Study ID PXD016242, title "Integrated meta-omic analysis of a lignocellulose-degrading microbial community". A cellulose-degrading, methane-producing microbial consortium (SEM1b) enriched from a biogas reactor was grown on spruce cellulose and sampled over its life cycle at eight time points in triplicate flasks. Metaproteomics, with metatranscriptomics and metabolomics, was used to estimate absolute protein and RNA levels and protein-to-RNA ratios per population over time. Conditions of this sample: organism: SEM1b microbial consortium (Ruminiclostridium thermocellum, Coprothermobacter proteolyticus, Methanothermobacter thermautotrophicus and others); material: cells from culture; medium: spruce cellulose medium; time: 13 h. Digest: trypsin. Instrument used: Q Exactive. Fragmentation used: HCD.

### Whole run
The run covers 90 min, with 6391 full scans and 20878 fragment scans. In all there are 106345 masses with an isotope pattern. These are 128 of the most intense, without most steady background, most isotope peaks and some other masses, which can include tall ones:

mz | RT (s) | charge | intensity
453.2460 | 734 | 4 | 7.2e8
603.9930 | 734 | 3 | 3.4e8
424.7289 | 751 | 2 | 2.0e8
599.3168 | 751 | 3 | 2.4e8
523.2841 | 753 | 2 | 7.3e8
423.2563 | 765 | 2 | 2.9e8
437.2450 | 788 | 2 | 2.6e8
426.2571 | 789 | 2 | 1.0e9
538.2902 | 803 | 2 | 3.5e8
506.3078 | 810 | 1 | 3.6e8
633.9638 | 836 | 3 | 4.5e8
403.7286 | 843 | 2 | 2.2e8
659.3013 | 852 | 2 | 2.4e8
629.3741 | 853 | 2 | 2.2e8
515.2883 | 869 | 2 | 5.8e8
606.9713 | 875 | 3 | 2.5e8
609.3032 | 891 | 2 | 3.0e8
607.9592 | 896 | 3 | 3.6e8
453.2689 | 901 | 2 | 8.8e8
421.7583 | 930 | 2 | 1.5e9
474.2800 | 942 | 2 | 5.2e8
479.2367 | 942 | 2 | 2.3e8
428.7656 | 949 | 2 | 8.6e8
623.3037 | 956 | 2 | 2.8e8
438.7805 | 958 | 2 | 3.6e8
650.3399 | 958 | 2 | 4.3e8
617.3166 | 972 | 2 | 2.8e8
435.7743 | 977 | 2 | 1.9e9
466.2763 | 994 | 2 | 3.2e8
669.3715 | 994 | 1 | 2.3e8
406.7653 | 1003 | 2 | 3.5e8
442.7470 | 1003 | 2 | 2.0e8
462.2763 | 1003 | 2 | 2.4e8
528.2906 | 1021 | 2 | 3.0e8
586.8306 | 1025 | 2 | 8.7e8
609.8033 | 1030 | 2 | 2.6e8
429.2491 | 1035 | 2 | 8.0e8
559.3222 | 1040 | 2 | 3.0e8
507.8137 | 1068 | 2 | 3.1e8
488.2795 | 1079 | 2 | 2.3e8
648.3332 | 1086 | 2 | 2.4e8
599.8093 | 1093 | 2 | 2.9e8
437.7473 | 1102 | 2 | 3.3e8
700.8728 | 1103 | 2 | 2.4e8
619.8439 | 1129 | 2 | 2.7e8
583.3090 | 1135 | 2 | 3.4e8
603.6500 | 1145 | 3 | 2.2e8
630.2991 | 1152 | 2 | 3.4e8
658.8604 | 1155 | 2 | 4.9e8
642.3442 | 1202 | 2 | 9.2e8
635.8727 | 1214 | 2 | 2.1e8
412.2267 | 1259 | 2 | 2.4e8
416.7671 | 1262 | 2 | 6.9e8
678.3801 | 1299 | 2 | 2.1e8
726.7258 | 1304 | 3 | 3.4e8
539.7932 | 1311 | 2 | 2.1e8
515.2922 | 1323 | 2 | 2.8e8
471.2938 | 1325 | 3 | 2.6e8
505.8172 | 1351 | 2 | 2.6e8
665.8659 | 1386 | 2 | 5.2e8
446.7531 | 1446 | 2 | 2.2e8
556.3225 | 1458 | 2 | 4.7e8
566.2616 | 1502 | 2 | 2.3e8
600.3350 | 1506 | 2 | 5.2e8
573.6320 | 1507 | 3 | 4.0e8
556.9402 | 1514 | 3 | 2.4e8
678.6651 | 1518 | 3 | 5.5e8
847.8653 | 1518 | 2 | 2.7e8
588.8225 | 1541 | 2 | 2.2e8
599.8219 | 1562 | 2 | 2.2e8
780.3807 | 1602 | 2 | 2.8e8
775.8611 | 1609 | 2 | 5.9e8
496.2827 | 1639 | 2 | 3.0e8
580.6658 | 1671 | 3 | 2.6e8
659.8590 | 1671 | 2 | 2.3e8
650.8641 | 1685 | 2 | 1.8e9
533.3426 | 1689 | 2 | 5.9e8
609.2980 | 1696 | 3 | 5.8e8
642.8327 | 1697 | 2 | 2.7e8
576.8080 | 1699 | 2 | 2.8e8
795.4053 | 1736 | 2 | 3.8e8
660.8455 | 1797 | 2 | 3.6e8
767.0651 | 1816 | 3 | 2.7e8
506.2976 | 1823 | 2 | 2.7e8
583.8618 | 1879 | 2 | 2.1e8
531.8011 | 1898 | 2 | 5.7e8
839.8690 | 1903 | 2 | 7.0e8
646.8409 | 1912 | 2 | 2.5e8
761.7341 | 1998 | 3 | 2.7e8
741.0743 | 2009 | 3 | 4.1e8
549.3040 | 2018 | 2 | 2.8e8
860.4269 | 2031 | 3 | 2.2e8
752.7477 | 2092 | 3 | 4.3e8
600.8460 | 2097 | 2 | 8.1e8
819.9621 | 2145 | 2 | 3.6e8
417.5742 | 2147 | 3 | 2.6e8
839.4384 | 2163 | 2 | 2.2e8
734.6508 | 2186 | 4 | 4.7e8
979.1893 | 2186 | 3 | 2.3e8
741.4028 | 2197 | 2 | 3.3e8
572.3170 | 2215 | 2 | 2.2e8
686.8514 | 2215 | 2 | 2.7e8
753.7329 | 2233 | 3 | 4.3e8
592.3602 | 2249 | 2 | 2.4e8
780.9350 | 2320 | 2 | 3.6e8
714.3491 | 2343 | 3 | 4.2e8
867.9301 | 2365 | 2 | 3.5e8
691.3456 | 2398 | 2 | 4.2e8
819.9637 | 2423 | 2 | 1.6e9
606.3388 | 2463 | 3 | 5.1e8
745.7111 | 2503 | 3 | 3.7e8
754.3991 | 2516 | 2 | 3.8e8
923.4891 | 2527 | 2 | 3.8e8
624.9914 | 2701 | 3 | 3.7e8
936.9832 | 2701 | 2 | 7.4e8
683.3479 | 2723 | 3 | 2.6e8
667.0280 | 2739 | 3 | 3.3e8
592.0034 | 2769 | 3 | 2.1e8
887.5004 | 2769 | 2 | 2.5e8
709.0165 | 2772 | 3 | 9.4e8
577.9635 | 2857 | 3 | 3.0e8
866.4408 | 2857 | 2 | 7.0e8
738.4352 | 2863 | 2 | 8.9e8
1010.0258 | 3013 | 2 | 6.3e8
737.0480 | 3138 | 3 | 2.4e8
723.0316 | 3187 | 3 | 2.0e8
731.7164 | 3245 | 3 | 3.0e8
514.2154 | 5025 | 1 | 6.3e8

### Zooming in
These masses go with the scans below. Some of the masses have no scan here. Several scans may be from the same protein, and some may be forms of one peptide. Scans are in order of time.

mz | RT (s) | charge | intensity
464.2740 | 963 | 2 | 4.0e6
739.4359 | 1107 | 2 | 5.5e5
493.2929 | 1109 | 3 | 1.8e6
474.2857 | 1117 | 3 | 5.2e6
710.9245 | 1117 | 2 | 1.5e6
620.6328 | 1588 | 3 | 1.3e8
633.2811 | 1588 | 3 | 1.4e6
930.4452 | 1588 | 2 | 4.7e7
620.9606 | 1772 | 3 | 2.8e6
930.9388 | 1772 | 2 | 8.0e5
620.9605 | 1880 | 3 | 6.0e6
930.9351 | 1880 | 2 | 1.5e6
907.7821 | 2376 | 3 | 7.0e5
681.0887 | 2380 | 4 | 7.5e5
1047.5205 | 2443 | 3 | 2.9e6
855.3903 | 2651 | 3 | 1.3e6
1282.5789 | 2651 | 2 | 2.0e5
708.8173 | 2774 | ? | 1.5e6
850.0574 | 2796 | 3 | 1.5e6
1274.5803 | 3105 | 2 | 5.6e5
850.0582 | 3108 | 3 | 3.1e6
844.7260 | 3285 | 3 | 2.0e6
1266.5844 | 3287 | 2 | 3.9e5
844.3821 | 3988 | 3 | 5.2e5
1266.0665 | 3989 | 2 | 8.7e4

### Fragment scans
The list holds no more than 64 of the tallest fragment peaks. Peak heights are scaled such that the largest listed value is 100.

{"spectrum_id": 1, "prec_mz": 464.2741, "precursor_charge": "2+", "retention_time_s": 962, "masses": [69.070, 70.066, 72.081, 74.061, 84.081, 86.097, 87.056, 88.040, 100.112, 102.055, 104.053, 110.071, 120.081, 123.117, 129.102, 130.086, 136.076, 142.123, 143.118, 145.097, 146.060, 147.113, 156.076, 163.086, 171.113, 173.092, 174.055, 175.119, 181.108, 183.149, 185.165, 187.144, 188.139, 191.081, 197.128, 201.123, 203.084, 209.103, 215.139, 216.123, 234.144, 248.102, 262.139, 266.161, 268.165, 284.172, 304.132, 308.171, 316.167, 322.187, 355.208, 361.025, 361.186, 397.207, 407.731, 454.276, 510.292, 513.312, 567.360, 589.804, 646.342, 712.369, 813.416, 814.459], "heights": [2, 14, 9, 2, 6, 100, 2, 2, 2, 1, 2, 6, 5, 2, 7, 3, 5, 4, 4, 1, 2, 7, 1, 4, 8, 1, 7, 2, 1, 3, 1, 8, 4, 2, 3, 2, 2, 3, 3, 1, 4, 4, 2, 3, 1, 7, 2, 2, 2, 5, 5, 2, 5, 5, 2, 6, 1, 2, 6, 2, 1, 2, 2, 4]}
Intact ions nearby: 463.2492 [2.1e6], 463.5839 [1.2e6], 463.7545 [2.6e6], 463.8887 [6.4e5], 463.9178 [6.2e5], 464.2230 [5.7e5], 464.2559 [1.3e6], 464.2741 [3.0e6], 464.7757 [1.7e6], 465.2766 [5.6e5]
Peak assignments: 147.113 y1 +K | 284.172 y2 +H | 355.208 y3 +A | 454.276 y4 +V | 567.360 y5 +I | 814.459 y7 +GW[+3.9949] | 407.731 y7²⁺ | 171.113 b2 +LG | 361.186 b3 +W[+3.9949] | 129.102 y1-H2O | 130.086 y1-NH3 | 266.161 y2-H2O | 143.118 a2 | 181.108 AH-CO internal | 209.103 AH internal | 248.102 GW[+3.9949] internal | 308.171 VAH internal | 72.081 Imm-V | 84.081 Imm-K-NH3 | 86.097 Imm-L/I | 110.071 Imm-H
Hits:
1. LGW[+3.9949]IVAHK, probability 0.90
Source protein: Aminotransferase, class I (COPRO5265_0556, B5Y814, Coprothermobacter proteolyticus)

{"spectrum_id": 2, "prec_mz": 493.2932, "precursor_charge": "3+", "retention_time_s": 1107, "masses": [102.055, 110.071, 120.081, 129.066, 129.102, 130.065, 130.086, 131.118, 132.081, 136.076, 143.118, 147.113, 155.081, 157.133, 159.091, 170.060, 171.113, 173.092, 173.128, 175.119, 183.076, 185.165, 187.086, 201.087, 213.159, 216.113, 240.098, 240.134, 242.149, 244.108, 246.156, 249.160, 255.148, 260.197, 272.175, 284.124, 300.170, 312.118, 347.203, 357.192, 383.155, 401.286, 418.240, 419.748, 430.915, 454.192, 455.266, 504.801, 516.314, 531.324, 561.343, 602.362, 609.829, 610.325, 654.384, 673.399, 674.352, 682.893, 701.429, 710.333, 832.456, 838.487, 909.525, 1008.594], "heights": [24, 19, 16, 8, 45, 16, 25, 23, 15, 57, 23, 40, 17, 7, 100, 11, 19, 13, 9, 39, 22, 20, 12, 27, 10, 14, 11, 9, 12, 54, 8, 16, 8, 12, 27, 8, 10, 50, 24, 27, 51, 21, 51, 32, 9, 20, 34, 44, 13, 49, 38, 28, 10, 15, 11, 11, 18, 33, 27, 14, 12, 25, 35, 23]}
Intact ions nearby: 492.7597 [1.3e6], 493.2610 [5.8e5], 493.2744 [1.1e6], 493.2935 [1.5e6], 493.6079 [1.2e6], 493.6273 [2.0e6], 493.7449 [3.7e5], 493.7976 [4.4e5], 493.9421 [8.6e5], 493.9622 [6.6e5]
Peak assignments: 175.119 y1 +R | 401.286 y3 +II | 516.314 y4 +D | 701.429 y5 +K[+57.0215] | 838.487 y6 +H | 419.748 y6²⁺ | 909.525 y7 +A | 455.266 y7²⁺ | 1008.594 y8 +V | 504.801 y8²⁺ | 561.343 y9²⁺ +I | 654.384 y10²⁺ +W | 682.893 y11²⁺ +G | 171.113 b2 +LG | 357.192 b3 +W | 143.118 a2 | 110.071 Imm-H | 159.091 Imm-W
Hits:
1. LGWIVAHK[+57.0215]DIIR, probability 0.85
2. anything else, probability 0.15
Source protein: Aminotransferase, class I (COPRO5265_0556, B5Y814, Coprothermobacter proteolyticus)

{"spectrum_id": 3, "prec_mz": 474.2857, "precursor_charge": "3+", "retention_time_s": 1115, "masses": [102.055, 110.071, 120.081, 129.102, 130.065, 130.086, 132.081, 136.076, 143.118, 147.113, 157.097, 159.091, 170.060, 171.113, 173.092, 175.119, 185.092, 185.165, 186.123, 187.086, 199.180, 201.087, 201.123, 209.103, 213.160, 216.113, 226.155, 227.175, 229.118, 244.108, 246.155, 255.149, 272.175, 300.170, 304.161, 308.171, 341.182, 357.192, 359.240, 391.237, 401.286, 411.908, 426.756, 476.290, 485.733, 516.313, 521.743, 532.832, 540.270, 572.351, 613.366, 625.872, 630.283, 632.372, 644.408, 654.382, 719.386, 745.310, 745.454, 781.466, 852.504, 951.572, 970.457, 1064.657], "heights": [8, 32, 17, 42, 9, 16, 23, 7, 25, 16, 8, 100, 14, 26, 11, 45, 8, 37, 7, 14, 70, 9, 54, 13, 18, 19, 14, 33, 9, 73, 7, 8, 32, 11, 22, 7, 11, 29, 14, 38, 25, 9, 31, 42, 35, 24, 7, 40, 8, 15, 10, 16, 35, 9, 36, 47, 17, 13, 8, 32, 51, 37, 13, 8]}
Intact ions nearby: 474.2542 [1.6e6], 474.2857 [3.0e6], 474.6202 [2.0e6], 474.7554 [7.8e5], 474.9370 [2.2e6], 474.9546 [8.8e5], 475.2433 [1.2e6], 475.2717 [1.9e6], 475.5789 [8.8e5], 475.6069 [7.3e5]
Compared with scan 2, the neutral mass is about 57.02 Da lighter. Shared peaks include scan 2's b2, b3, y1, y3 and y4. Moved by the same mass, divided by the ion's charge: that scan's y5 to 644.408, y6 to 781.466, y6²⁺ to 391.237, y7 to 852.504, y7²⁺ to 426.756.
Peak assignments: 175.119 y1 +R | 401.286 y3 +II | 516.313 y4 +D | 644.408 y5 +K | 781.466 y6 +H | 391.237 y6²⁺ | 852.504 y7 +A | 426.756 y7²⁺ | 951.572 y8 +V | 476.290 y8²⁺ | 1064.657 y9 +I | 532.832 y9²⁺ | 625.872 y10²⁺ +W | 654.382 y11²⁺ +G | 171.113 b2 +LG | 357.192 b3 +W | 143.118 a2 | 185.165 IV-CO internal | 199.180 II-CO internal | 201.123 DI-CO internal | 209.103 AH internal | 213.160 IV internal | 216.113 GW-CO internal | 227.175 II internal | 229.118 DI internal | 244.108 GW internal | 272.175 WI-CO internal | 300.170 WI internal | 308.171 VAH internal | 110.071 Imm-H | 159.091 Imm-W
Hits:
1. LGWIVAHKDIIR, probability 0.99
Source protein: Aminotransferase, class I (COPRO5265_0556, B5Y814, Coprothermobacter proteolyticus)

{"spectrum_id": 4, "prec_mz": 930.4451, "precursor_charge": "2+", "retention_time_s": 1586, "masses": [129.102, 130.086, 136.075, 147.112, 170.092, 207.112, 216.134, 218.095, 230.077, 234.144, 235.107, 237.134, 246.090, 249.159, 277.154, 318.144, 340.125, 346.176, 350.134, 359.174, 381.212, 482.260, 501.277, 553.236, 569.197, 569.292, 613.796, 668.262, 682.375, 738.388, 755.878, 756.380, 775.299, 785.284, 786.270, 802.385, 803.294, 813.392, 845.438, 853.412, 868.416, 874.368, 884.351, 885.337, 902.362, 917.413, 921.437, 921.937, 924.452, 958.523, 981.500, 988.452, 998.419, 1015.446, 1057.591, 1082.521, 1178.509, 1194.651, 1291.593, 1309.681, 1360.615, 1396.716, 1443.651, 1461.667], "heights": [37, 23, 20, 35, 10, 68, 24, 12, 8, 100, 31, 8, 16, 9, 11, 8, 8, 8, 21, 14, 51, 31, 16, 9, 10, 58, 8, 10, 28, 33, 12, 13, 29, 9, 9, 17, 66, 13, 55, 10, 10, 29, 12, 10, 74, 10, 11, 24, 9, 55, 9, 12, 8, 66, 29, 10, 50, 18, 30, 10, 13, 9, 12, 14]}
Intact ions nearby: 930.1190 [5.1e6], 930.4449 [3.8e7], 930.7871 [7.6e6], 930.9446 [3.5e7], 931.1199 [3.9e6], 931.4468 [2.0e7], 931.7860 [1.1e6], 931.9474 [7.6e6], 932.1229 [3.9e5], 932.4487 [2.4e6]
Peak assignments: 147.112 y1 +K | 234.144 y2 +S | 381.212 y3 +F | 482.260 y4 +T | 569.292 y5 +S | 682.375 y6 +L | 845.438 y7 +Y | 958.523 y8 +I | 1057.591 y9 +V | 1194.651 y10 +H | 1309.681 y11 +D | 1396.716 y12 +S | 755.878 y13²⁺ +N | 813.392 y14²⁺ +D | 235.107 b2 +SF | 350.134 b3 +D | 803.294 b7 | 902.362 b8 +V | 1015.446 b9 +I | 1178.509 b10 +Y | 1291.593 b11 +L | 129.102 y1-H2O | 130.086 y1-NH3 | 216.134 y2-H2O | 785.284 b7-H2O | 786.270 b7-NH3 | 884.351 b8-H2O | 885.337 b8-NH3 | 998.419 b9-NH3 | 1360.615 b12-H2O | 1461.667 b13-H2O | 207.112 a2 | 775.299 a7 | 874.368 a8 | 921.437 precursor-H2O²⁺ | 921.937 precursor-NH3²⁺ | 230.077 DN internal | 237.134 HV internal | 249.159 IY-CO internal | 277.154 IY internal | 340.125 SDH internal | 136.075 Imm-Y | 756.380 y13²⁺ 13C
Hits:
1. SFDNSDHVIYLSTFSK, probability 0.99
Source protein: Aminotransferase, class I (COPRO5265_0556, B5Y814, Coprothermobacter proteolyticus)

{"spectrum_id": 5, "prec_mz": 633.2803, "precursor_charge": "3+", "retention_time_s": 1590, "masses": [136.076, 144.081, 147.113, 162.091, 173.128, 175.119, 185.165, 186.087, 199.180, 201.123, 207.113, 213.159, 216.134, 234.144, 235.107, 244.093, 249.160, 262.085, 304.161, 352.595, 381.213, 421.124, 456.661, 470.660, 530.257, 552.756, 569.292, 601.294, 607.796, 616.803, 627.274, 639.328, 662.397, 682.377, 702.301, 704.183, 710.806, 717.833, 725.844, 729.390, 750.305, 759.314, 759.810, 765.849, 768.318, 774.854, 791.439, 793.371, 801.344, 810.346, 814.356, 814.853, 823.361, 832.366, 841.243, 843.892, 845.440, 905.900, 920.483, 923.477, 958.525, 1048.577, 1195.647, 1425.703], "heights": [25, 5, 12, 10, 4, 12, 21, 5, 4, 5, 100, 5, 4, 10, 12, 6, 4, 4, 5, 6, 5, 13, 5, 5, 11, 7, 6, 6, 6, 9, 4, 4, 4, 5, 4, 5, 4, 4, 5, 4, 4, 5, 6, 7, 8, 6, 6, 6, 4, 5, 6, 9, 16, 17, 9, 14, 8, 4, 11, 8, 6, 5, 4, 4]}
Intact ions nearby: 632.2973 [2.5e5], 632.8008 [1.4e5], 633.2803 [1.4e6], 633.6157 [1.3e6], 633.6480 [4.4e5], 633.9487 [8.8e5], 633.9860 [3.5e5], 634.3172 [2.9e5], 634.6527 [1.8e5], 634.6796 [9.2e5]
Against scan 4, this peptide measures about 37.94 Da heavier. Shared peaks include that scan's b2, y1, y2, y3, y5, y6, y7 and y8. Moved by the same mass, divided by the ion's charge: that scan's b7 to 841.243, y13²⁺ to 774.854, y14²⁺ to 832.366.
Peak assignments: 147.113 y1 +K | 234.144 y2 +S | 381.213 y3 +F | 569.292 y5 +ST | 682.377 y6 +L | 845.440 y7 +Y | 958.525 y8 +I | 717.833 y12²⁺ | 774.854 y13²⁺ +N | 832.366 y14²⁺ +D | 905.900 y15²⁺ +F | 235.107 b2 +SF | 704.183 b6 | 841.243 b7 +H | 421.124 b7²⁺ | 470.660 b8²⁺ +V | 759.314 b13²⁺ | 216.134 y2-H2O | 765.849 y13-H2O²⁺ | 823.361 y14-H2O²⁺ | 750.305 b13-H2O²⁺ | 207.113 a2 | 627.274 precursor-H2O³⁺ | 173.128 LS-CO internal | 185.165 VI-CO internal | 201.123 LS internal | 213.159 VI internal | 136.076 Imm-Y | 759.810 b13²⁺ 13C
Hits:
1. SFDNSDHVIYLSTFSK, carrying a calcium ion in place of two protons (+37.947 Da) at an undetermined site, probability 0.90
Source protein: Aminotransferase, class I (COPRO5265_0556, B5Y814, Coprothermobacter proteolyticus)

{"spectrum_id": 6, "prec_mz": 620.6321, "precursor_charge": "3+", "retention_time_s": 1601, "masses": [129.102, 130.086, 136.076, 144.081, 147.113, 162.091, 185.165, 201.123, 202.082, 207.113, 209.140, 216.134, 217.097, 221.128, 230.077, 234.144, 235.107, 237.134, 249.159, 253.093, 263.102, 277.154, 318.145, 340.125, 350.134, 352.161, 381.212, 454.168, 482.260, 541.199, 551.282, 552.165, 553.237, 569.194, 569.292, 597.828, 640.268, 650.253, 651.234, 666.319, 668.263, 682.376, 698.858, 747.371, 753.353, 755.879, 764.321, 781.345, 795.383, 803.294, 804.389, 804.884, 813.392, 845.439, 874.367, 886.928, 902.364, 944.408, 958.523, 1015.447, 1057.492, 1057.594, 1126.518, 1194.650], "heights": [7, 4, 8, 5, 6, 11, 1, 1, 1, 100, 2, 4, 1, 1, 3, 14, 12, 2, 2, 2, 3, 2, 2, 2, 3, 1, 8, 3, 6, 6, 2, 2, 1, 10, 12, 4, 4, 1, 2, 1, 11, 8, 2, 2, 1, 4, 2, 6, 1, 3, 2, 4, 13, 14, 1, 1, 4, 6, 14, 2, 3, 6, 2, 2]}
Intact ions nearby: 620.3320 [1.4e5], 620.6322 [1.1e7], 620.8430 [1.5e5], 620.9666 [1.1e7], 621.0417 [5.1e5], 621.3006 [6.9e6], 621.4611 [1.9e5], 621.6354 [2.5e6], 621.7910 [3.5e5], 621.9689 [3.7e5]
The same neutral mass as scan 4, in a different charge state and at about the same time. The peaks in common include scan 4's y5, y6, y7, y8, y9, y10, y13²⁺ and y14²⁺.
Peak assignments: 147.113 y1 +K | 234.144 y2 +S | 381.212 y3 +F | 482.260 y4 +T | 569.292 y5 +S | 682.376 y6 +L | 845.439 y7 +Y | 958.523 y8 +I | 1057.594 y9 +V | 1194.650 y10 +H | 597.828 y10²⁺ | 698.858 y12²⁺ +SD | 755.879 y13²⁺ +N | 813.392 y14²⁺ +D | 886.928 y15²⁺ +F | 235.107 b2 +SF | 350.134 b3 +D | 803.294 b7 | 902.364 b8 +V | 1015.447 b9 +I | 129.102 y1-H2O | 130.086 y1-NH3 | 216.134 y2-H2O | 551.282 y5-H2O | 747.371 y13-NH3²⁺ | 804.389 y14-H2O²⁺ | 217.097 b2-H2O | 207.113 a2 | 874.367 a8 | 201.123 LS internal | 202.082 NS internal | 209.140 HV-CO internal | 230.077 DN internal | 237.134 HV internal | 249.159 IY-CO internal | 253.093 DH internal | 263.102 FD internal | 277.154 IY internal | 340.125 SDH internal | 352.161 DHV internal | 454.168 NSDH internal | 136.076 Imm-Y | 804.884 y14-H2O²⁺ 13C
Hits:
1. SFDNSDHVIYLSTFSK, probability 0.99
Source protein: Aminotransferase, class I (COPRO5265_0556, B5Y814, Coprothermobacter proteolyticus)

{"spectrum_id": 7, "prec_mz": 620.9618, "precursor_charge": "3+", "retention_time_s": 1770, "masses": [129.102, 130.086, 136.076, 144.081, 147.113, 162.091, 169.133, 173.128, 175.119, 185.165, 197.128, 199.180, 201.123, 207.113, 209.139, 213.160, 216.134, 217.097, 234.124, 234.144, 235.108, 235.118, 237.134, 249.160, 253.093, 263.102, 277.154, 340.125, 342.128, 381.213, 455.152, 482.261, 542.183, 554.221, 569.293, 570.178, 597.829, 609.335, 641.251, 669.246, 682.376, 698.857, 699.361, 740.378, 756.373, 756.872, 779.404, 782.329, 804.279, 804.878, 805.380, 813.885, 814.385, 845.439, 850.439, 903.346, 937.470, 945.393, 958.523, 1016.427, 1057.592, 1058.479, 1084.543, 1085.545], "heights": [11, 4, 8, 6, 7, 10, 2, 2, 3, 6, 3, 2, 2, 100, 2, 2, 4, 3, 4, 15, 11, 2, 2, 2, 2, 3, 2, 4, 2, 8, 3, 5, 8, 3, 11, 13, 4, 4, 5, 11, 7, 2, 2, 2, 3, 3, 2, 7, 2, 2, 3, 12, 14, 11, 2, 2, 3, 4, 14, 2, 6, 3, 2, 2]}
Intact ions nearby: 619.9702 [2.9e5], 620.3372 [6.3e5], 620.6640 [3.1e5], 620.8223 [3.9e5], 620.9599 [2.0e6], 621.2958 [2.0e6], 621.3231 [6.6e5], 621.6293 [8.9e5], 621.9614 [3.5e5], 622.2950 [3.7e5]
Against scan 4, the neutral mass is about 0.99 Da heavier. The peaks in common include scan 4's y2, y3, y4, y5, y6, y7, y8 and y9. Moved by the same mass, divided by the ion's charge: scan 4's b7 to 804.279, b8 to 903.346, b9 to 1016.427, y13²⁺ to 756.373, y14²⁺ to 813.885.
Peak assignments: 147.113 y1 +K | 234.144 y2 +S | 381.213 y3 +F | 482.261 y4 +T | 569.293 y5 +S | 682.376 y6 +L | 845.439 y7 +Y | 958.523 y8 +I | 1057.592 y9 +V | 597.829 y10²⁺ +H | 698.857 y12²⁺ +SD | 756.373 y13²⁺ +N[+0.9840] | 813.885 y14²⁺ +D | 235.108 b2 +SF | 804.279 b7 | 903.346 b8 +V | 1016.427 b9 +I | 129.102 y1-H2O | 130.086 y1-NH3 | 216.134 y2-H2O | 804.878 y14-H2O²⁺ | 217.097 b2-H2O | 207.113 a2 | 173.128 LS-CO internal | 185.165 VI-CO internal | 201.123 LS internal | 209.139 HV-CO internal | 213.160 VI internal | 237.134 HV internal | 249.160 IY-CO internal | 253.093 DH internal | 263.102 FD internal | 277.154 IY internal | 340.125 SDH internal | 455.152 N[+0.9840]SDH internal | 136.076 Imm-Y | 699.361 y12²⁺ 13C | 756.872 y13²⁺ 13C | 805.380 y14-H2O²⁺ 13C | 814.385 y14²⁺ 13C
Hits:
1. SFDN[+0.9840]SDHVIYLSTFSK, probability 0.98
Source protein: Aminotransferase, class I (COPRO5265_0556, B5Y814, Coprothermobacter proteolyticus)

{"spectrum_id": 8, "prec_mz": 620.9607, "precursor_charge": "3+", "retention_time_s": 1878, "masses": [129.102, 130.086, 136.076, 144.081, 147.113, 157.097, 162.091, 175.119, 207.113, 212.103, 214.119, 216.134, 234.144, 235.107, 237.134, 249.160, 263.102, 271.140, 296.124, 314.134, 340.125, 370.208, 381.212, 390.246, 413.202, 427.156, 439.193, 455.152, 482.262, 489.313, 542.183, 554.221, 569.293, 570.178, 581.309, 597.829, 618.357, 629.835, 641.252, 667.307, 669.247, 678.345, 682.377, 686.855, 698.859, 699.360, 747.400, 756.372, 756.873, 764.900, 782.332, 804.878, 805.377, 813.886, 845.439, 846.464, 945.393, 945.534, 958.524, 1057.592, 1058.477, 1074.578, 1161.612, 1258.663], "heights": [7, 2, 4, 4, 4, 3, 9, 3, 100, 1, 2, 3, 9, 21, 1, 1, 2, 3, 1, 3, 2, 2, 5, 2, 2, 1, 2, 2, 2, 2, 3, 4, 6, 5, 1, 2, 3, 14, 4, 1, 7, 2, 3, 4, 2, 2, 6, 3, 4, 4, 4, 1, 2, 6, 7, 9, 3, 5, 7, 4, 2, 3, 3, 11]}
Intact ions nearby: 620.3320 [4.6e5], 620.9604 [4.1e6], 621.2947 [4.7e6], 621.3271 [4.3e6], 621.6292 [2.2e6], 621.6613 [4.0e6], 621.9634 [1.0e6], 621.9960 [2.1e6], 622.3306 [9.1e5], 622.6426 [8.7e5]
Same precursor as scan 7, but 2 min later. Shared peaks include scan 7's y6, y7, y8, y9, y10²⁺, y12²⁺, y13²⁺ and y14²⁺.
Peak assignments: 147.113 y1 +K | 234.144 y2 +S | 381.212 y3 +F | 482.262 y4 +T | 569.293 y5 +S | 682.377 y6 +L | 845.439 y7 +Y | 958.524 y8 +I | 1057.592 y9 +V | 597.829 y10²⁺ +H | 698.859 y12²⁺ +SD | 756.372 y13²⁺ +N[+0.9840] | 813.886 y14²⁺ +D | 235.107 b2 +SF | 129.102 y1-H2O | 130.086 y1-NH3 | 216.134 y2-H2O | 804.878 y14-H2O²⁺ | 207.113 a2 | 237.134 HV internal | 263.102 FD internal | 340.125 SDH internal | 439.193 SDHV internal | 455.152 N[+0.9840]SDH internal | 136.076 Imm-Y | 699.360 y12²⁺ 13C | 756.873 y13²⁺ 13C | 805.377 y14-H2O²⁺ 13C
Hits:
1. SFDN[+0.9840]SDHVIYLSTFSK, probability 0.98
Source protein: Aminotransferase, class I (COPRO5265_0556, B5Y814, Coprothermobacter proteolyticus)

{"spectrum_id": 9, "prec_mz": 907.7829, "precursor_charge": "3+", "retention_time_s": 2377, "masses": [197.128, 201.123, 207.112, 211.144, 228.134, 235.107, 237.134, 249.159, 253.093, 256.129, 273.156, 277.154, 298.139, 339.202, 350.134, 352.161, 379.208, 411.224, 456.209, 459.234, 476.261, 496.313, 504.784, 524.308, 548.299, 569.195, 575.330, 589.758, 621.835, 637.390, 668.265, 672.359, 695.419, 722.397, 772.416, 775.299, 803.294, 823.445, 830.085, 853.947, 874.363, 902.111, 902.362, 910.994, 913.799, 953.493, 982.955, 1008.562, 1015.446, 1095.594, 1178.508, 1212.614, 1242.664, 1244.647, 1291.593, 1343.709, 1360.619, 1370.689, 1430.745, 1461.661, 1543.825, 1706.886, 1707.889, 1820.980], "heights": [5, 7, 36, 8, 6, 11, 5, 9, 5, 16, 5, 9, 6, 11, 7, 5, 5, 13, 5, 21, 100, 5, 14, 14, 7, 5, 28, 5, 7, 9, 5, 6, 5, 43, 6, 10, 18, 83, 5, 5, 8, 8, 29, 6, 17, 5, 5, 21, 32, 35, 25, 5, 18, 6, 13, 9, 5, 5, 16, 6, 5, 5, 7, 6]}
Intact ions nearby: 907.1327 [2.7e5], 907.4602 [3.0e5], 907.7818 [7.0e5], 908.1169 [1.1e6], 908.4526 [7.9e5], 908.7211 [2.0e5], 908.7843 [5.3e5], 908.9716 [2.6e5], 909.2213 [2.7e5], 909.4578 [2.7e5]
Against scan 4, this peptide measures about 861.45 Da heavier. Recurring here: that scan's b2, b3, b7, b8, b9, b10 and b11. Moved by the same mass: scan 4's y1 to 1008.562 (y8 here), y2 to 1095.594 (y9 here), y3 to 1242.664 (y10 here), y4 to 1343.709 (y11 here), y5 to 1430.745 (y12 here).
Peak assignments: 379.208 y3 +GFR | 476.261 y4 +P | 575.330 y5 +V | 722.397 y6 +F | 823.445 y7 +T | 1008.562 y8 +K[+57.0215] | 504.784 y8²⁺ | 1095.594 y9 +S | 548.299 y9²⁺ | 1242.664 y10 +F | 621.835 y10²⁺ | 1343.709 y11 +T | 672.359 y11²⁺ | 1430.745 y12 +S | 1543.825 y13 +L | 772.416 y13²⁺ | 1706.886 y14 +Y | 853.947 y14²⁺ | 235.107 b2 +SF | 350.134 b3 +D | 803.294 b7 | 902.362 b8 +V | 1015.446 b9 +I | 1178.508 b10 +Y | 589.758 b10²⁺ | 1291.593 b11 +L | 459.234 y4-NH3 | 1360.619 b12-H2O | 1461.661 b13-H2O | 207.112 a2 | 775.299 a7 | 874.363 a8 | 902.111 precursor-NH3³⁺ | 197.128 VP internal | 201.123 LS internal | 237.134 HV internal | 249.159 IY-CO internal | 253.093 DH internal | 273.156 SK[+57.0215] internal | 277.154 IY internal | 352.161 DHV internal | 1707.889 y14 13C
Hits:
1. SFDNSDHVIYLSTFSK[+57.0215]TFVPGFR, probability 0.90
Source protein: Aminotransferase, class I (COPRO5265_0556, B5Y814, Coprothermobacter proteolyticus)

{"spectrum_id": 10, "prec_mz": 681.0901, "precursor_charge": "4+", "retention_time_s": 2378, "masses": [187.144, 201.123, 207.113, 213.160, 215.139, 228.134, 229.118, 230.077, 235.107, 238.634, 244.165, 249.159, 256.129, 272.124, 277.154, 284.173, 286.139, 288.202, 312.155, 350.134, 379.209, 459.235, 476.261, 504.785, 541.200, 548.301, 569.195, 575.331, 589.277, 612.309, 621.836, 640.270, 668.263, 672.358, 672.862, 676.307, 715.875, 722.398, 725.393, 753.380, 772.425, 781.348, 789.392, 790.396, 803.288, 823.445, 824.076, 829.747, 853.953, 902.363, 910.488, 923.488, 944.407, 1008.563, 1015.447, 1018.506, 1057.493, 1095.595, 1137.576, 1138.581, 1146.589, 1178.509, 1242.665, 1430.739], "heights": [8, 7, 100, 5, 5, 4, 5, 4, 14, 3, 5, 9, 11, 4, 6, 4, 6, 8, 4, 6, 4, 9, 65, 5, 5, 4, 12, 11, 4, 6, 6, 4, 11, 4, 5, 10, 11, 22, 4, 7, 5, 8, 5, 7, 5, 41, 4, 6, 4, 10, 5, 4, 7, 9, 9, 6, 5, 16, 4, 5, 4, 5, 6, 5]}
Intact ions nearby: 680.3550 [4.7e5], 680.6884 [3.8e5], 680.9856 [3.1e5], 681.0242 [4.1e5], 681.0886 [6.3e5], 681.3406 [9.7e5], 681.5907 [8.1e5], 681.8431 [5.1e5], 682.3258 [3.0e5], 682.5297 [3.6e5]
The same neutral mass as scan 9, at another charge and at about the same time. Recurring here: scan 9's y8²⁺, y9, y9²⁺, y10, y10²⁺, y11²⁺, y12 and y14²⁺.
Peak assignments: 379.209 y3 +GFR | 476.261 y4 +P | 238.634 y4²⁺ | 575.331 y5 +V | 722.398 y6 +F | 823.445 y7 +T | 1008.563 y8 +K[+57.0215] | 504.785 y8²⁺ | 1095.595 y9 +S | 548.301 y9²⁺ | 1242.665 y10 +F | 621.836 y10²⁺ | 672.358 y11²⁺ +T | 1430.739 y12 +S | 715.875 y12²⁺ | 853.953 y14²⁺ +YL | 910.488 y15²⁺ +I | 829.747 y21³⁺ | 235.107 b2 +SF | 350.134 b3 +D | 803.288 b7 | 902.363 b8 +V | 1015.447 b9 +I | 1178.509 b10 +Y | 459.235 y4-NH3 | 207.113 a2 | 201.123 LS internal | 213.160 VI internal | 230.077 DN internal | 249.159 IY-CO internal | 277.154 IY internal | 672.862 y11²⁺ 13C
Hits:
1. SFDNSDHVIYLSTFSK[+57.0215]TFVPGFR, probability 0.90
Source protein: Aminotransferase, class I (COPRO5265_0556, B5Y814, Coprothermobacter proteolyticus)

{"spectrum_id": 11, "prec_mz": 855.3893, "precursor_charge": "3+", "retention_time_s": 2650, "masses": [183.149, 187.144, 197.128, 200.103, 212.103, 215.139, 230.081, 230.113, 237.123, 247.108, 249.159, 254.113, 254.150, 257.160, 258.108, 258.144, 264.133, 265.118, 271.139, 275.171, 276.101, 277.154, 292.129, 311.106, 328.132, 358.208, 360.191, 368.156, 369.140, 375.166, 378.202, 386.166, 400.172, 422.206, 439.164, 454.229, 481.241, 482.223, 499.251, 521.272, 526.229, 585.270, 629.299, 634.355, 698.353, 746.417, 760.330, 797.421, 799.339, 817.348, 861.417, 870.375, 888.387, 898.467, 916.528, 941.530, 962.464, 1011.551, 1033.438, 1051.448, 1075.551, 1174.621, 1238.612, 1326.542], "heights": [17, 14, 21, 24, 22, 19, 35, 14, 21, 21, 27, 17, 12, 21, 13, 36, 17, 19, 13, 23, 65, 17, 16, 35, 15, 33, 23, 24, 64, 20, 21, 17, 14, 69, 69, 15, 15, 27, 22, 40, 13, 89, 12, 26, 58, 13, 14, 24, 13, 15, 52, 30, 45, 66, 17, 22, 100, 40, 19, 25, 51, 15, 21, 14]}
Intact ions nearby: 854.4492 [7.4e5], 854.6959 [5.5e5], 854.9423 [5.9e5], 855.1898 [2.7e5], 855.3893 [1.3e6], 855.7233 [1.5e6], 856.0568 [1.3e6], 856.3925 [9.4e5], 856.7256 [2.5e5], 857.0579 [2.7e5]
Peak assignments: 275.171 y2 +QK | 422.206 y3 +M[+15.9949] | 585.270 y4 +Y | 698.353 y5 +L | 861.417 y6 +Y | 962.464 y7 +T | 1075.551 y8 +I | 1238.612 y9 +Y | 200.103 b2 +QA | 271.139 b3 +A | 386.166 b4 +D | 499.251 b5 +L | 760.330 b7 +C[+57.0215]T | 817.348 b8 +G | 888.387 b9 +A | 1051.448 b10 +Y | 1326.542 b12 +M[+15.9949]Q | 257.160 y2-H2O | 258.144 y2-NH3 | 358.208 y3-CH4SO | 521.272 y4-CH4SO | 634.355 y5-CH4SO | 797.421 y6-CH4SO | 898.467 y7-CH4SO | 1011.551 y8-CH4SO | 254.113 b3-NH3 | 368.156 b4-H2O | 369.140 b4-NH3 | 481.241 b5-H2O | 482.223 b5-NH3 | 799.339 b8-H2O | 870.375 b9-H2O | 187.144 IT-CO internal | 197.128 IT-H2O internal | 212.103 TGA-H2O internal | 215.139 IT internal | 230.113 TGA internal | 237.123 TY-CO internal | 247.108 TY-H2O internal | 249.159 YI-CO internal | 258.108 AAD internal | 264.133 QY-CO internal | 265.118 TY internal | 276.101 M[+15.9949]Q internal | 277.154 YI internal | 292.129 QY internal | 311.106 YM[+15.9949] internal | 360.191 YIT-H2O internal | 375.166 LC[+57.0215]T internal | 378.202 YIT internal | 439.164 YM[+15.9949]Q internal
Hits:
1. QAADLC[+57.0215]TGAYM[+15.9949]QYITYLYM[+15.9949]QK, probability 0.99
Source protein: Aminotransferase, class I (COPRO5265_0556, B5Y814, Coprothermobacter proteolyticus)

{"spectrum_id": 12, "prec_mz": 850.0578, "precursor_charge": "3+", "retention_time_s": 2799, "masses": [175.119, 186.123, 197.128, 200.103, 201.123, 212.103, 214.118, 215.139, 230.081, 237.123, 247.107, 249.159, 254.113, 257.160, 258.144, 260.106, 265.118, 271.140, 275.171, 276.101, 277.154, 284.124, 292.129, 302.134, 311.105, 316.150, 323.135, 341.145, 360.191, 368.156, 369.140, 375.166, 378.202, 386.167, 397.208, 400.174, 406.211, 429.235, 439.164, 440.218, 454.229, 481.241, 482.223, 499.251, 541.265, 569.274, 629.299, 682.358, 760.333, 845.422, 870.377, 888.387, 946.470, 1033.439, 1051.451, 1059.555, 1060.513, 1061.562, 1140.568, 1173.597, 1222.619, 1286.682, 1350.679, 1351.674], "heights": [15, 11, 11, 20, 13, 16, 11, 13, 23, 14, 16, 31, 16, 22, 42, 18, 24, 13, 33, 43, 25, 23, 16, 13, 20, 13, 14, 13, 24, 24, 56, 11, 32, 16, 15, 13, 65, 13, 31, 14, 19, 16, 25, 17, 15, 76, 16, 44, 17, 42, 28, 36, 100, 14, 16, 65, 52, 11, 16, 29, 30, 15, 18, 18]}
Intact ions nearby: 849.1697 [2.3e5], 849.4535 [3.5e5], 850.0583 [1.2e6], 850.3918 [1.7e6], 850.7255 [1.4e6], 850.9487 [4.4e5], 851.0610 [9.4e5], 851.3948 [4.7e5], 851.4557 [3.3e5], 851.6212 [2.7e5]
Compared with scan 11, the neutral mass is about 15.99 Da lighter. Recurring here: that scan's b2, b3, b4, b5, b7, b9, b10 and y2. Moved by the same mass: scan 11's y3 to 406.211, y4 to 569.274, y5 to 682.358, y6 to 845.422, y7 to 946.470.
Peak assignments: 275.171 y2 +QK | 406.211 y3 +M | 569.274 y4 +Y | 682.358 y5 +L | 845.422 y6 +Y | 946.470 y7 +T | 1059.555 y8 +I | 1222.619 y9 +Y | 1350.679 y10 +Q | 200.103 b2 +QA | 271.140 b3 +A | 386.167 b4 +D | 499.251 b5 +L | 760.333 b7 +C[+57.0215]T | 888.387 b9 +GA | 1051.451 b10 +Y | 257.160 y2-H2O | 258.144 y2-NH3 | 254.113 b3-NH3 | 368.156 b4-H2O | 369.140 b4-NH3 | 481.241 b5-H2O | 482.223 b5-NH3 | 870.377 b9-H2O | 1033.439 b10-H2O | 197.128 IT-H2O internal | 215.139 IT internal | 237.123 TY-CO internal | 247.107 TY-H2O internal | 249.159 YI-CO internal | 260.106 MQ internal | 265.118 TY internal | 276.101 M[+15.9949]Q internal | 277.154 YI internal | 292.129 QY internal | 311.105 YM[+15.9949] internal | 360.191 YIT-H2O internal | 378.202 YIT internal | 439.164 YM[+15.9949]Q internal | 440.218 YLY internal | 541.265 YITY internal | 1351.674 y10 13C
Hits:
1. QAADLC[+57.0215]TGAYM[+15.9949]QYITYLYMQK, probability 0.99
Source protein: Aminotransferase, class I (COPRO5265_0556, B5Y814, Coprothermobacter proteolyticus)

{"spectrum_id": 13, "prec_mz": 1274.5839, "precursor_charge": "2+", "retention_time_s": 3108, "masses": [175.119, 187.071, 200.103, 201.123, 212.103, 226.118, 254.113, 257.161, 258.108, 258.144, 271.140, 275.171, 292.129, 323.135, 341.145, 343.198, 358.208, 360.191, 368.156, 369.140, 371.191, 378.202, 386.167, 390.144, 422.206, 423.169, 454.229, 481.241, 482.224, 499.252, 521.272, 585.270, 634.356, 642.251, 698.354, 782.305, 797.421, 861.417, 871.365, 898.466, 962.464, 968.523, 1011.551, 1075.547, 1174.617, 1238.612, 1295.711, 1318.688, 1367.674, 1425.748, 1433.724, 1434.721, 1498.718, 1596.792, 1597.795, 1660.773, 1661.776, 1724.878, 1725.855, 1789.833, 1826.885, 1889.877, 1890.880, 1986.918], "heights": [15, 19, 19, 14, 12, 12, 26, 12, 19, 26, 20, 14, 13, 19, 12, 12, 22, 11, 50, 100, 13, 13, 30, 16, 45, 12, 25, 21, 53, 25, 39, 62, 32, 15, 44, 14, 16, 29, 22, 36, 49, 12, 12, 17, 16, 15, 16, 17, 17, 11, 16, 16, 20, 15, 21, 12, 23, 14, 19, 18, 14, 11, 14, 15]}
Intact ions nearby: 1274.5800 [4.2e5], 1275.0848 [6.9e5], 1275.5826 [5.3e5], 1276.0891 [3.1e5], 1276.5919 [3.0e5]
Same neutral mass as scan 12, in a different charge state, but 5 min later. A modification may sit on another residue here, which would move the fragments between the two sites. The peaks in common include scan 12's b2, b3, b4, b5 and y2.
Peak assignments: 275.171 y2 +QK | 422.206 y3 +M[+15.9949] | 585.270 y4 +Y | 698.354 y5 +L | 861.417 y6 +Y | 962.464 y7 +T | 1075.547 y8 +I | 1238.612 y9 +Y | 1660.773 y12 +YMQ | 1889.877 y15 +TGA | 200.103 b2 +QA | 271.140 b3 +A | 386.167 b4 +D | 499.252 b5 +L | 257.161 y2-H2O | 258.144 y2-NH3 | 358.208 y3-CH4SO | 521.272 y4-CH4SO | 634.356 y5-CH4SO | 797.421 y6-CH4SO | 898.466 y7-CH4SO | 1011.551 y8-CH4SO | 1174.617 y9-CH4SO | 254.113 b3-NH3 | 368.156 b4-H2O | 369.140 b4-NH3 | 481.241 b5-H2O | 482.224 b5-NH3 | 642.251 b6-NH3 | 871.365 b9-NH3 | 187.071 AD internal | 258.108 AAD internal | 292.129 QY internal | 360.191 YIT-H2O internal | 371.191 AADL internal | 378.202 YIT internal | 390.144 C[+57.0215]TGA internal | 423.169 YMQ internal | 1661.776 y12 13C | 1890.880 y15 13C
Hits:
1. QAADLC[+57.0215]TGAYMQYITYLYM[+15.9949]QK, probability 0.99
Source protein: Aminotransferase, class I (COPRO5265_0556, B5Y814, Coprothermobacter proteolyticus)

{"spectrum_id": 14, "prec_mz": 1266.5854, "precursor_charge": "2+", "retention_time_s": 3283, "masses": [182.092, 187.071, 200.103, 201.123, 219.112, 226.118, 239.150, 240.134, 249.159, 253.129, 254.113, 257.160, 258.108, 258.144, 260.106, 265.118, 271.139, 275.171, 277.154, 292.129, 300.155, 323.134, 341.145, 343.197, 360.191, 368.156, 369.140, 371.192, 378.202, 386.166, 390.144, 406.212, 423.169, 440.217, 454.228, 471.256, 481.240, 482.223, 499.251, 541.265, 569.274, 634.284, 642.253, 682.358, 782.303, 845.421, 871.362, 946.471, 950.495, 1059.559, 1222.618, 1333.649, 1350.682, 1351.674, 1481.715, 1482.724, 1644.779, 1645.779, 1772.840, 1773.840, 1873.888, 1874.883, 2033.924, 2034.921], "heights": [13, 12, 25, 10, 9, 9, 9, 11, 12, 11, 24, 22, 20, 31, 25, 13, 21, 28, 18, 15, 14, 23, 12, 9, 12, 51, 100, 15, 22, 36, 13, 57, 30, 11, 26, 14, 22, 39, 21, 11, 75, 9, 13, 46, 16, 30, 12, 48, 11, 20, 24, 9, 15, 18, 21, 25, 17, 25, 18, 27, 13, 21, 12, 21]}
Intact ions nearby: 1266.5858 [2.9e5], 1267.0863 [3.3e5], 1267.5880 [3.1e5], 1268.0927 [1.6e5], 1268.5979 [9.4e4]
Compared with scan 12, this peptide measures about 16.00 Da lighter. Shared peaks include scan 12's y3, y4, y5, y6, y7, y8, y9 and y10.
Peak assignments: 275.171 y2 +QK | 406.212 y3 +M | 569.274 y4 +Y | 682.358 y5 +L | 845.421 y6 +Y | 946.471 y7 +T | 1059.559 y8 +I | 1222.618 y9 +Y | 1350.682 y10 +Q | 1481.715 y11 +M | 1644.779 y12 +Y | 1772.840 y14 +GA | 1873.888 y15 +T | 2033.924 y16 +C[+57.0215] | 200.103 b2 +QA | 271.139 b3 +A | 386.166 b4 +D | 499.251 b5 +L | 257.160 y2-H2O | 258.144 y2-NH3 | 1333.649 y10-NH3 | 182.092 b2-H2O | 253.129 b3-H2O | 254.113 b3-NH3 | 368.156 b4-H2O | 369.140 b4-NH3 | 481.240 b5-H2O | 482.223 b5-NH3 | 642.253 b6-NH3 | 871.362 b9-NH3 | 471.256 a5 | 187.071 AD internal | 249.159 YI-CO internal | 258.108 AAD internal | 260.106 MQ internal | 265.118 TY internal | 277.154 YI internal | 292.129 QY internal | 300.155 ADL internal | 360.191 YIT-H2O internal | 371.192 AADL internal | 378.202 YIT internal | 390.144 C[+57.0215]TGA internal | 423.169 YMQ internal | 440.217 YLY internal | 541.265 YITY internal | 1351.674 y10 13C | 1482.724 y11 13C | 1645.779 y12 13C | 1773.840 y14 13C | 1874.883 y15 13C | 2034.921 y16 13C
Hits:
1. QAADLC[+57.0215]TGAYMQYITYLYMQK, probability 0.99
Source protein: Aminotransferase, class I (COPRO5265_0556, B5Y814, Coprothermobacter proteolyticus)

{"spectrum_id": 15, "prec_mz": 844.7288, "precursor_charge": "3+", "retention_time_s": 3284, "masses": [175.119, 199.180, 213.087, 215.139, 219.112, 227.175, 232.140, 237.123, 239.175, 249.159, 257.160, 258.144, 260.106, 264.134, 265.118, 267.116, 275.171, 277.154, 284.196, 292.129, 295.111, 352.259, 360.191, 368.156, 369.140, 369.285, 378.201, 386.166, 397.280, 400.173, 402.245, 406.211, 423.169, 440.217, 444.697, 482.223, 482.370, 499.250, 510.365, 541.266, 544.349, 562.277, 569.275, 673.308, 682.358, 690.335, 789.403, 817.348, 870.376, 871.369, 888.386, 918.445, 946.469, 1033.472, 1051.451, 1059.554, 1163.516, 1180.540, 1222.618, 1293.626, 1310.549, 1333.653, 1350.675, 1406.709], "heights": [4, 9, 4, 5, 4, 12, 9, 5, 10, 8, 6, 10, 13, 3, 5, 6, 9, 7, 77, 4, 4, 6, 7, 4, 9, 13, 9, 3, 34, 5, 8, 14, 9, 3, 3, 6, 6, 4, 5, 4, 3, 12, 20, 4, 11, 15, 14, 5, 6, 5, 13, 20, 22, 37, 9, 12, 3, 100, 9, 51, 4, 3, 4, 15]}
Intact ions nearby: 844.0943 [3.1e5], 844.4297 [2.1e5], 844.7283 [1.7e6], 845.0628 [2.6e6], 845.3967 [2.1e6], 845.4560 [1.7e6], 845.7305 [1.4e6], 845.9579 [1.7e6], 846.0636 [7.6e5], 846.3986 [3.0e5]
Same neutral mass as scan 14, at another charge and at about the same time. Shared peaks include that scan's y2, y3, y4, y5, y7, y8, y9 and y10.
Peak assignments: 275.171 y2 +QK | 406.211 y3 +M | 569.275 y4 +Y | 682.358 y5 +L | 946.469 y7 +TY | 1059.554 y8 +I | 1222.618 y9 +Y | 1350.675 y10 +Q | 386.166 b4 | 499.250 b5 +L | 817.348 b8 +C[+57.0215]TG | 888.386 b9 +A | 1051.451 b10 +Y | 1310.549 b12 +MQ | 257.160 y2-H2O | 258.144 y2-NH3 | 1333.653 y10-NH3 | 368.156 b4-H2O | 369.140 b4-NH3 | 482.223 b5-NH3 | 870.376 b9-H2O | 871.369 b9-NH3 | 292.129 GAY internal | 360.191 YIT-H2O internal | 378.201 YIT internal | 423.169 YMQ internal | 440.217 YLY internal | 541.266 YITY internal
Hits:
1. QAADLC[+57.0215]TGAYMQYITYLYMQK, probability 0.99
Source protein: Aminotransferase, class I (COPRO5265_0556, B5Y814, Coprothermobacter proteolyticus)
Apparently also in the isolation window: GILLIFDEVQC[+57.0215]GLGR, 2+, precursor 845.46. Ions: 175.119 y1 | 232.140 y2 | 284.196 b3 | 397.280 b4 | 402.245 y4 | 510.365 b5 | 562.277 y5 | 690.335 y6 | 789.403 y7 | 918.445 y8 | 1033.472 y9 | 1180.540 y10 | 1293.626 y11 | 1406.709 y12

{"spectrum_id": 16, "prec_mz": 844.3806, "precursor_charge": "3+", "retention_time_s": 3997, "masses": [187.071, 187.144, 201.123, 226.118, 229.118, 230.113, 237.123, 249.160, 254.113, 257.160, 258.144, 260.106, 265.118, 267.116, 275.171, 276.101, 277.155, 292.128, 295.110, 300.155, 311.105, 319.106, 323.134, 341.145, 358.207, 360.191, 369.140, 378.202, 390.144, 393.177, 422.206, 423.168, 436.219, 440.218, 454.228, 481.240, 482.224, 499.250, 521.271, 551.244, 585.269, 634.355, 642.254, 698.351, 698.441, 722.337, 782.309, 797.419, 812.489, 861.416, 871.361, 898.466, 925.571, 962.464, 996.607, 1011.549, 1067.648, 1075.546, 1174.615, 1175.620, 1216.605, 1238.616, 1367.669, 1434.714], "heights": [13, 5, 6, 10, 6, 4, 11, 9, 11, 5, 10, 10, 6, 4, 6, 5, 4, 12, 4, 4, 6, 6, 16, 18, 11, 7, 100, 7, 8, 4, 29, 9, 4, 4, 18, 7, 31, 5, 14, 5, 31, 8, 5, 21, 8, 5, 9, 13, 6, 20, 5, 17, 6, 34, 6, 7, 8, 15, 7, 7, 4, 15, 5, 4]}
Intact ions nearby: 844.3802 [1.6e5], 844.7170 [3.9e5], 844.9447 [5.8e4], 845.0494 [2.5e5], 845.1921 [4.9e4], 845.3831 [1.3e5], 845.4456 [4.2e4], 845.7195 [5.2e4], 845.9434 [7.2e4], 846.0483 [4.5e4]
Compared with scan 12, this peptide measures about 17.03 Da lighter. Recurring here: scan 12's y2. Moved by the same mass: scan 12's b3 to 254.113, b4 to 369.140, b5 to 482.224, b9 to 871.361.
Peak assignments: 275.171 y2 +QK | 422.206 y3 +M[+15.9949] | 585.269 y4 +Y | 698.351 y5 +L | 861.416 y6 +Y | 962.464 y7 +T | 1075.546 y8 +I | 1238.616 y9 +Y | 254.113 b3 +[-17.0265]-QAA | 369.140 b4 +D | 482.224 b5 +L | 642.254 b6 +C[+57.0215] | 871.361 b9 +TGA | 257.160 y2-H2O | 258.144 y2-NH3 | 358.207 y3-CH4SO | 521.271 y4-CH4SO | 634.355 y5-CH4SO | 797.419 y6-CH4SO | 898.466 y7-CH4SO | 1011.549 y8-CH4SO | 1174.615 y9-CH4SO | 782.309 b8-H2O | 226.118 a3 | 341.145 a4 | 454.228 a5 | 187.071 AD internal | 201.123 DL-CO internal | 229.118 DL internal | 230.113 TGA internal | 237.123 TY-CO internal | 249.160 YI-CO internal | 260.106 MQ internal | 265.118 TY internal | 267.116 YM-CO internal | 276.101 M[+15.9949]Q internal | 277.155 YI internal | 292.128 QY internal | 295.110 YM internal | 300.155 ADL internal | 311.105 YM[+15.9949] internal | 319.106 C[+57.0215]TG internal | 360.191 YIT-H2O internal | 378.202 YIT internal | 390.144 C[+57.0215]TGA internal | 393.177 TGAY internal | 423.168 YMQ internal | 440.218 YLY internal | 1175.620 y9-CH4SO 13C
Hits:
1. [-17.0265]-QAADLC[+57.0215]TGAYMQYITYLYM[+15.9949]QK, probability 0.99
Source protein: Aminotransferase, class I (COPRO5265_0556, B5Y814, Coprothermobacter proteolyticus)

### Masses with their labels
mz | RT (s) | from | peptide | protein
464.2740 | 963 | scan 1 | LGW[+3.9949]IVAHK | Aminotransferase, class I (B5Y814)
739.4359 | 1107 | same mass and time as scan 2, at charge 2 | LGWIVAHK[+57.0215]DIIR | Aminotransferase, class I (B5Y814)
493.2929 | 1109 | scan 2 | LGWIVAHK[+57.0215]DIIR | Aminotransferase, class I (B5Y814)
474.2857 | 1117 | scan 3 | LGWIVAHKDIIR | Aminotransferase, class I (B5Y814)
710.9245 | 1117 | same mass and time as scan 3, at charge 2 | LGWIVAHKDIIR | Aminotransferase, class I (B5Y814)
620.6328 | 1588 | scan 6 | SFDNSDHVIYLSTFSK | Aminotransferase, class I (B5Y814)
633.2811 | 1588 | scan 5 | SFDNSDHVIYLSTFSK and a calcium ion in place of two protons (+37.947 Da), position not fixed by the fragments | Aminotransferase, class I (B5Y814)
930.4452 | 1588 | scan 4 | SFDNSDHVIYLSTFSK | Aminotransferase, class I (B5Y814)
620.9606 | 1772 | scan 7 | SFDN[+0.9840]SDHVIYLSTFSK | Aminotransferase, class I (B5Y814)
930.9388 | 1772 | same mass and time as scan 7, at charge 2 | SFDN[+0.9840]SDHVIYLSTFSK | Aminotransferase, class I (B5Y814)
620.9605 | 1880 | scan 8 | SFDN[+0.9840]SDHVIYLSTFSK | Aminotransferase, class I (B5Y814)
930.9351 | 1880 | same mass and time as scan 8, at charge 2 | SFDN[+0.9840]SDHVIYLSTFSK | Aminotransferase, class I (B5Y814)
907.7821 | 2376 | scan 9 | SFDNSDHVIYLSTFSK[+57.0215]TFVPGFR | Aminotransferase, class I (B5Y814)
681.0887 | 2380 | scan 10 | SFDNSDHVIYLSTFSK[+57.0215]TFVPGFR | Aminotransferase, class I (B5Y814)
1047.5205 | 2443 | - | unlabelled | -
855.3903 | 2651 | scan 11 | QAADLC[+57.0215]TGAYM[+15.9949]QYITYLYM[+15.9949]QK | Aminotransferase, class I (B5Y814)
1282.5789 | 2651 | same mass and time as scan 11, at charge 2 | QAADLC[+57.0215]TGAYM[+15.9949]QYITYLYM[+15.9949]QK | Aminotransferase, class I (B5Y814)
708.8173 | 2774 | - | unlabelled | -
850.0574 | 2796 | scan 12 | QAADLC[+57.0215]TGAYM[+15.9949]QYITYLYMQK | Aminotransferase, class I (B5Y814)
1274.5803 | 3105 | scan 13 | QAADLC[+57.0215]TGAYMQYITYLYM[+15.9949]QK | Aminotransferase, class I (B5Y814)
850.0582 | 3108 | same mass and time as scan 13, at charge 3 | QAADLC[+57.0215]TGAYMQYITYLYM[+15.9949]QK | Aminotransferase, class I (B5Y814)
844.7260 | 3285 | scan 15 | QAADLC[+57.0215]TGAYMQYITYLYMQK | Aminotransferase, class I (B5Y814)
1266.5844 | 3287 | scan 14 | QAADLC[+57.0215]TGAYMQYITYLYMQK | Aminotransferase, class I (B5Y814)
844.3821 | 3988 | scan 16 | [-17.0265]-QAADLC[+57.0215]TGAYMQYITYLYM[+15.9949]QK | Aminotransferase, class I (B5Y814)
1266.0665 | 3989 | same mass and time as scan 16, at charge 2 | [-17.0265]-QAADLC[+57.0215]TGAYMQYITYLYM[+15.9949]QK | Aminotransferase, class I (B5Y814)

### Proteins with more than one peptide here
- Scans 1, 2, 3, 4, 5, 6, 7, 8, 9, 10, 11, 12, 13, 14, 15 and 16: 5 peptides of Aminotransferase, class I (COPRO5265_0556, B5Y814, Coprothermobacter proteolyticus). These scans cover residues 229-263 and 270-290 of its 406 residues.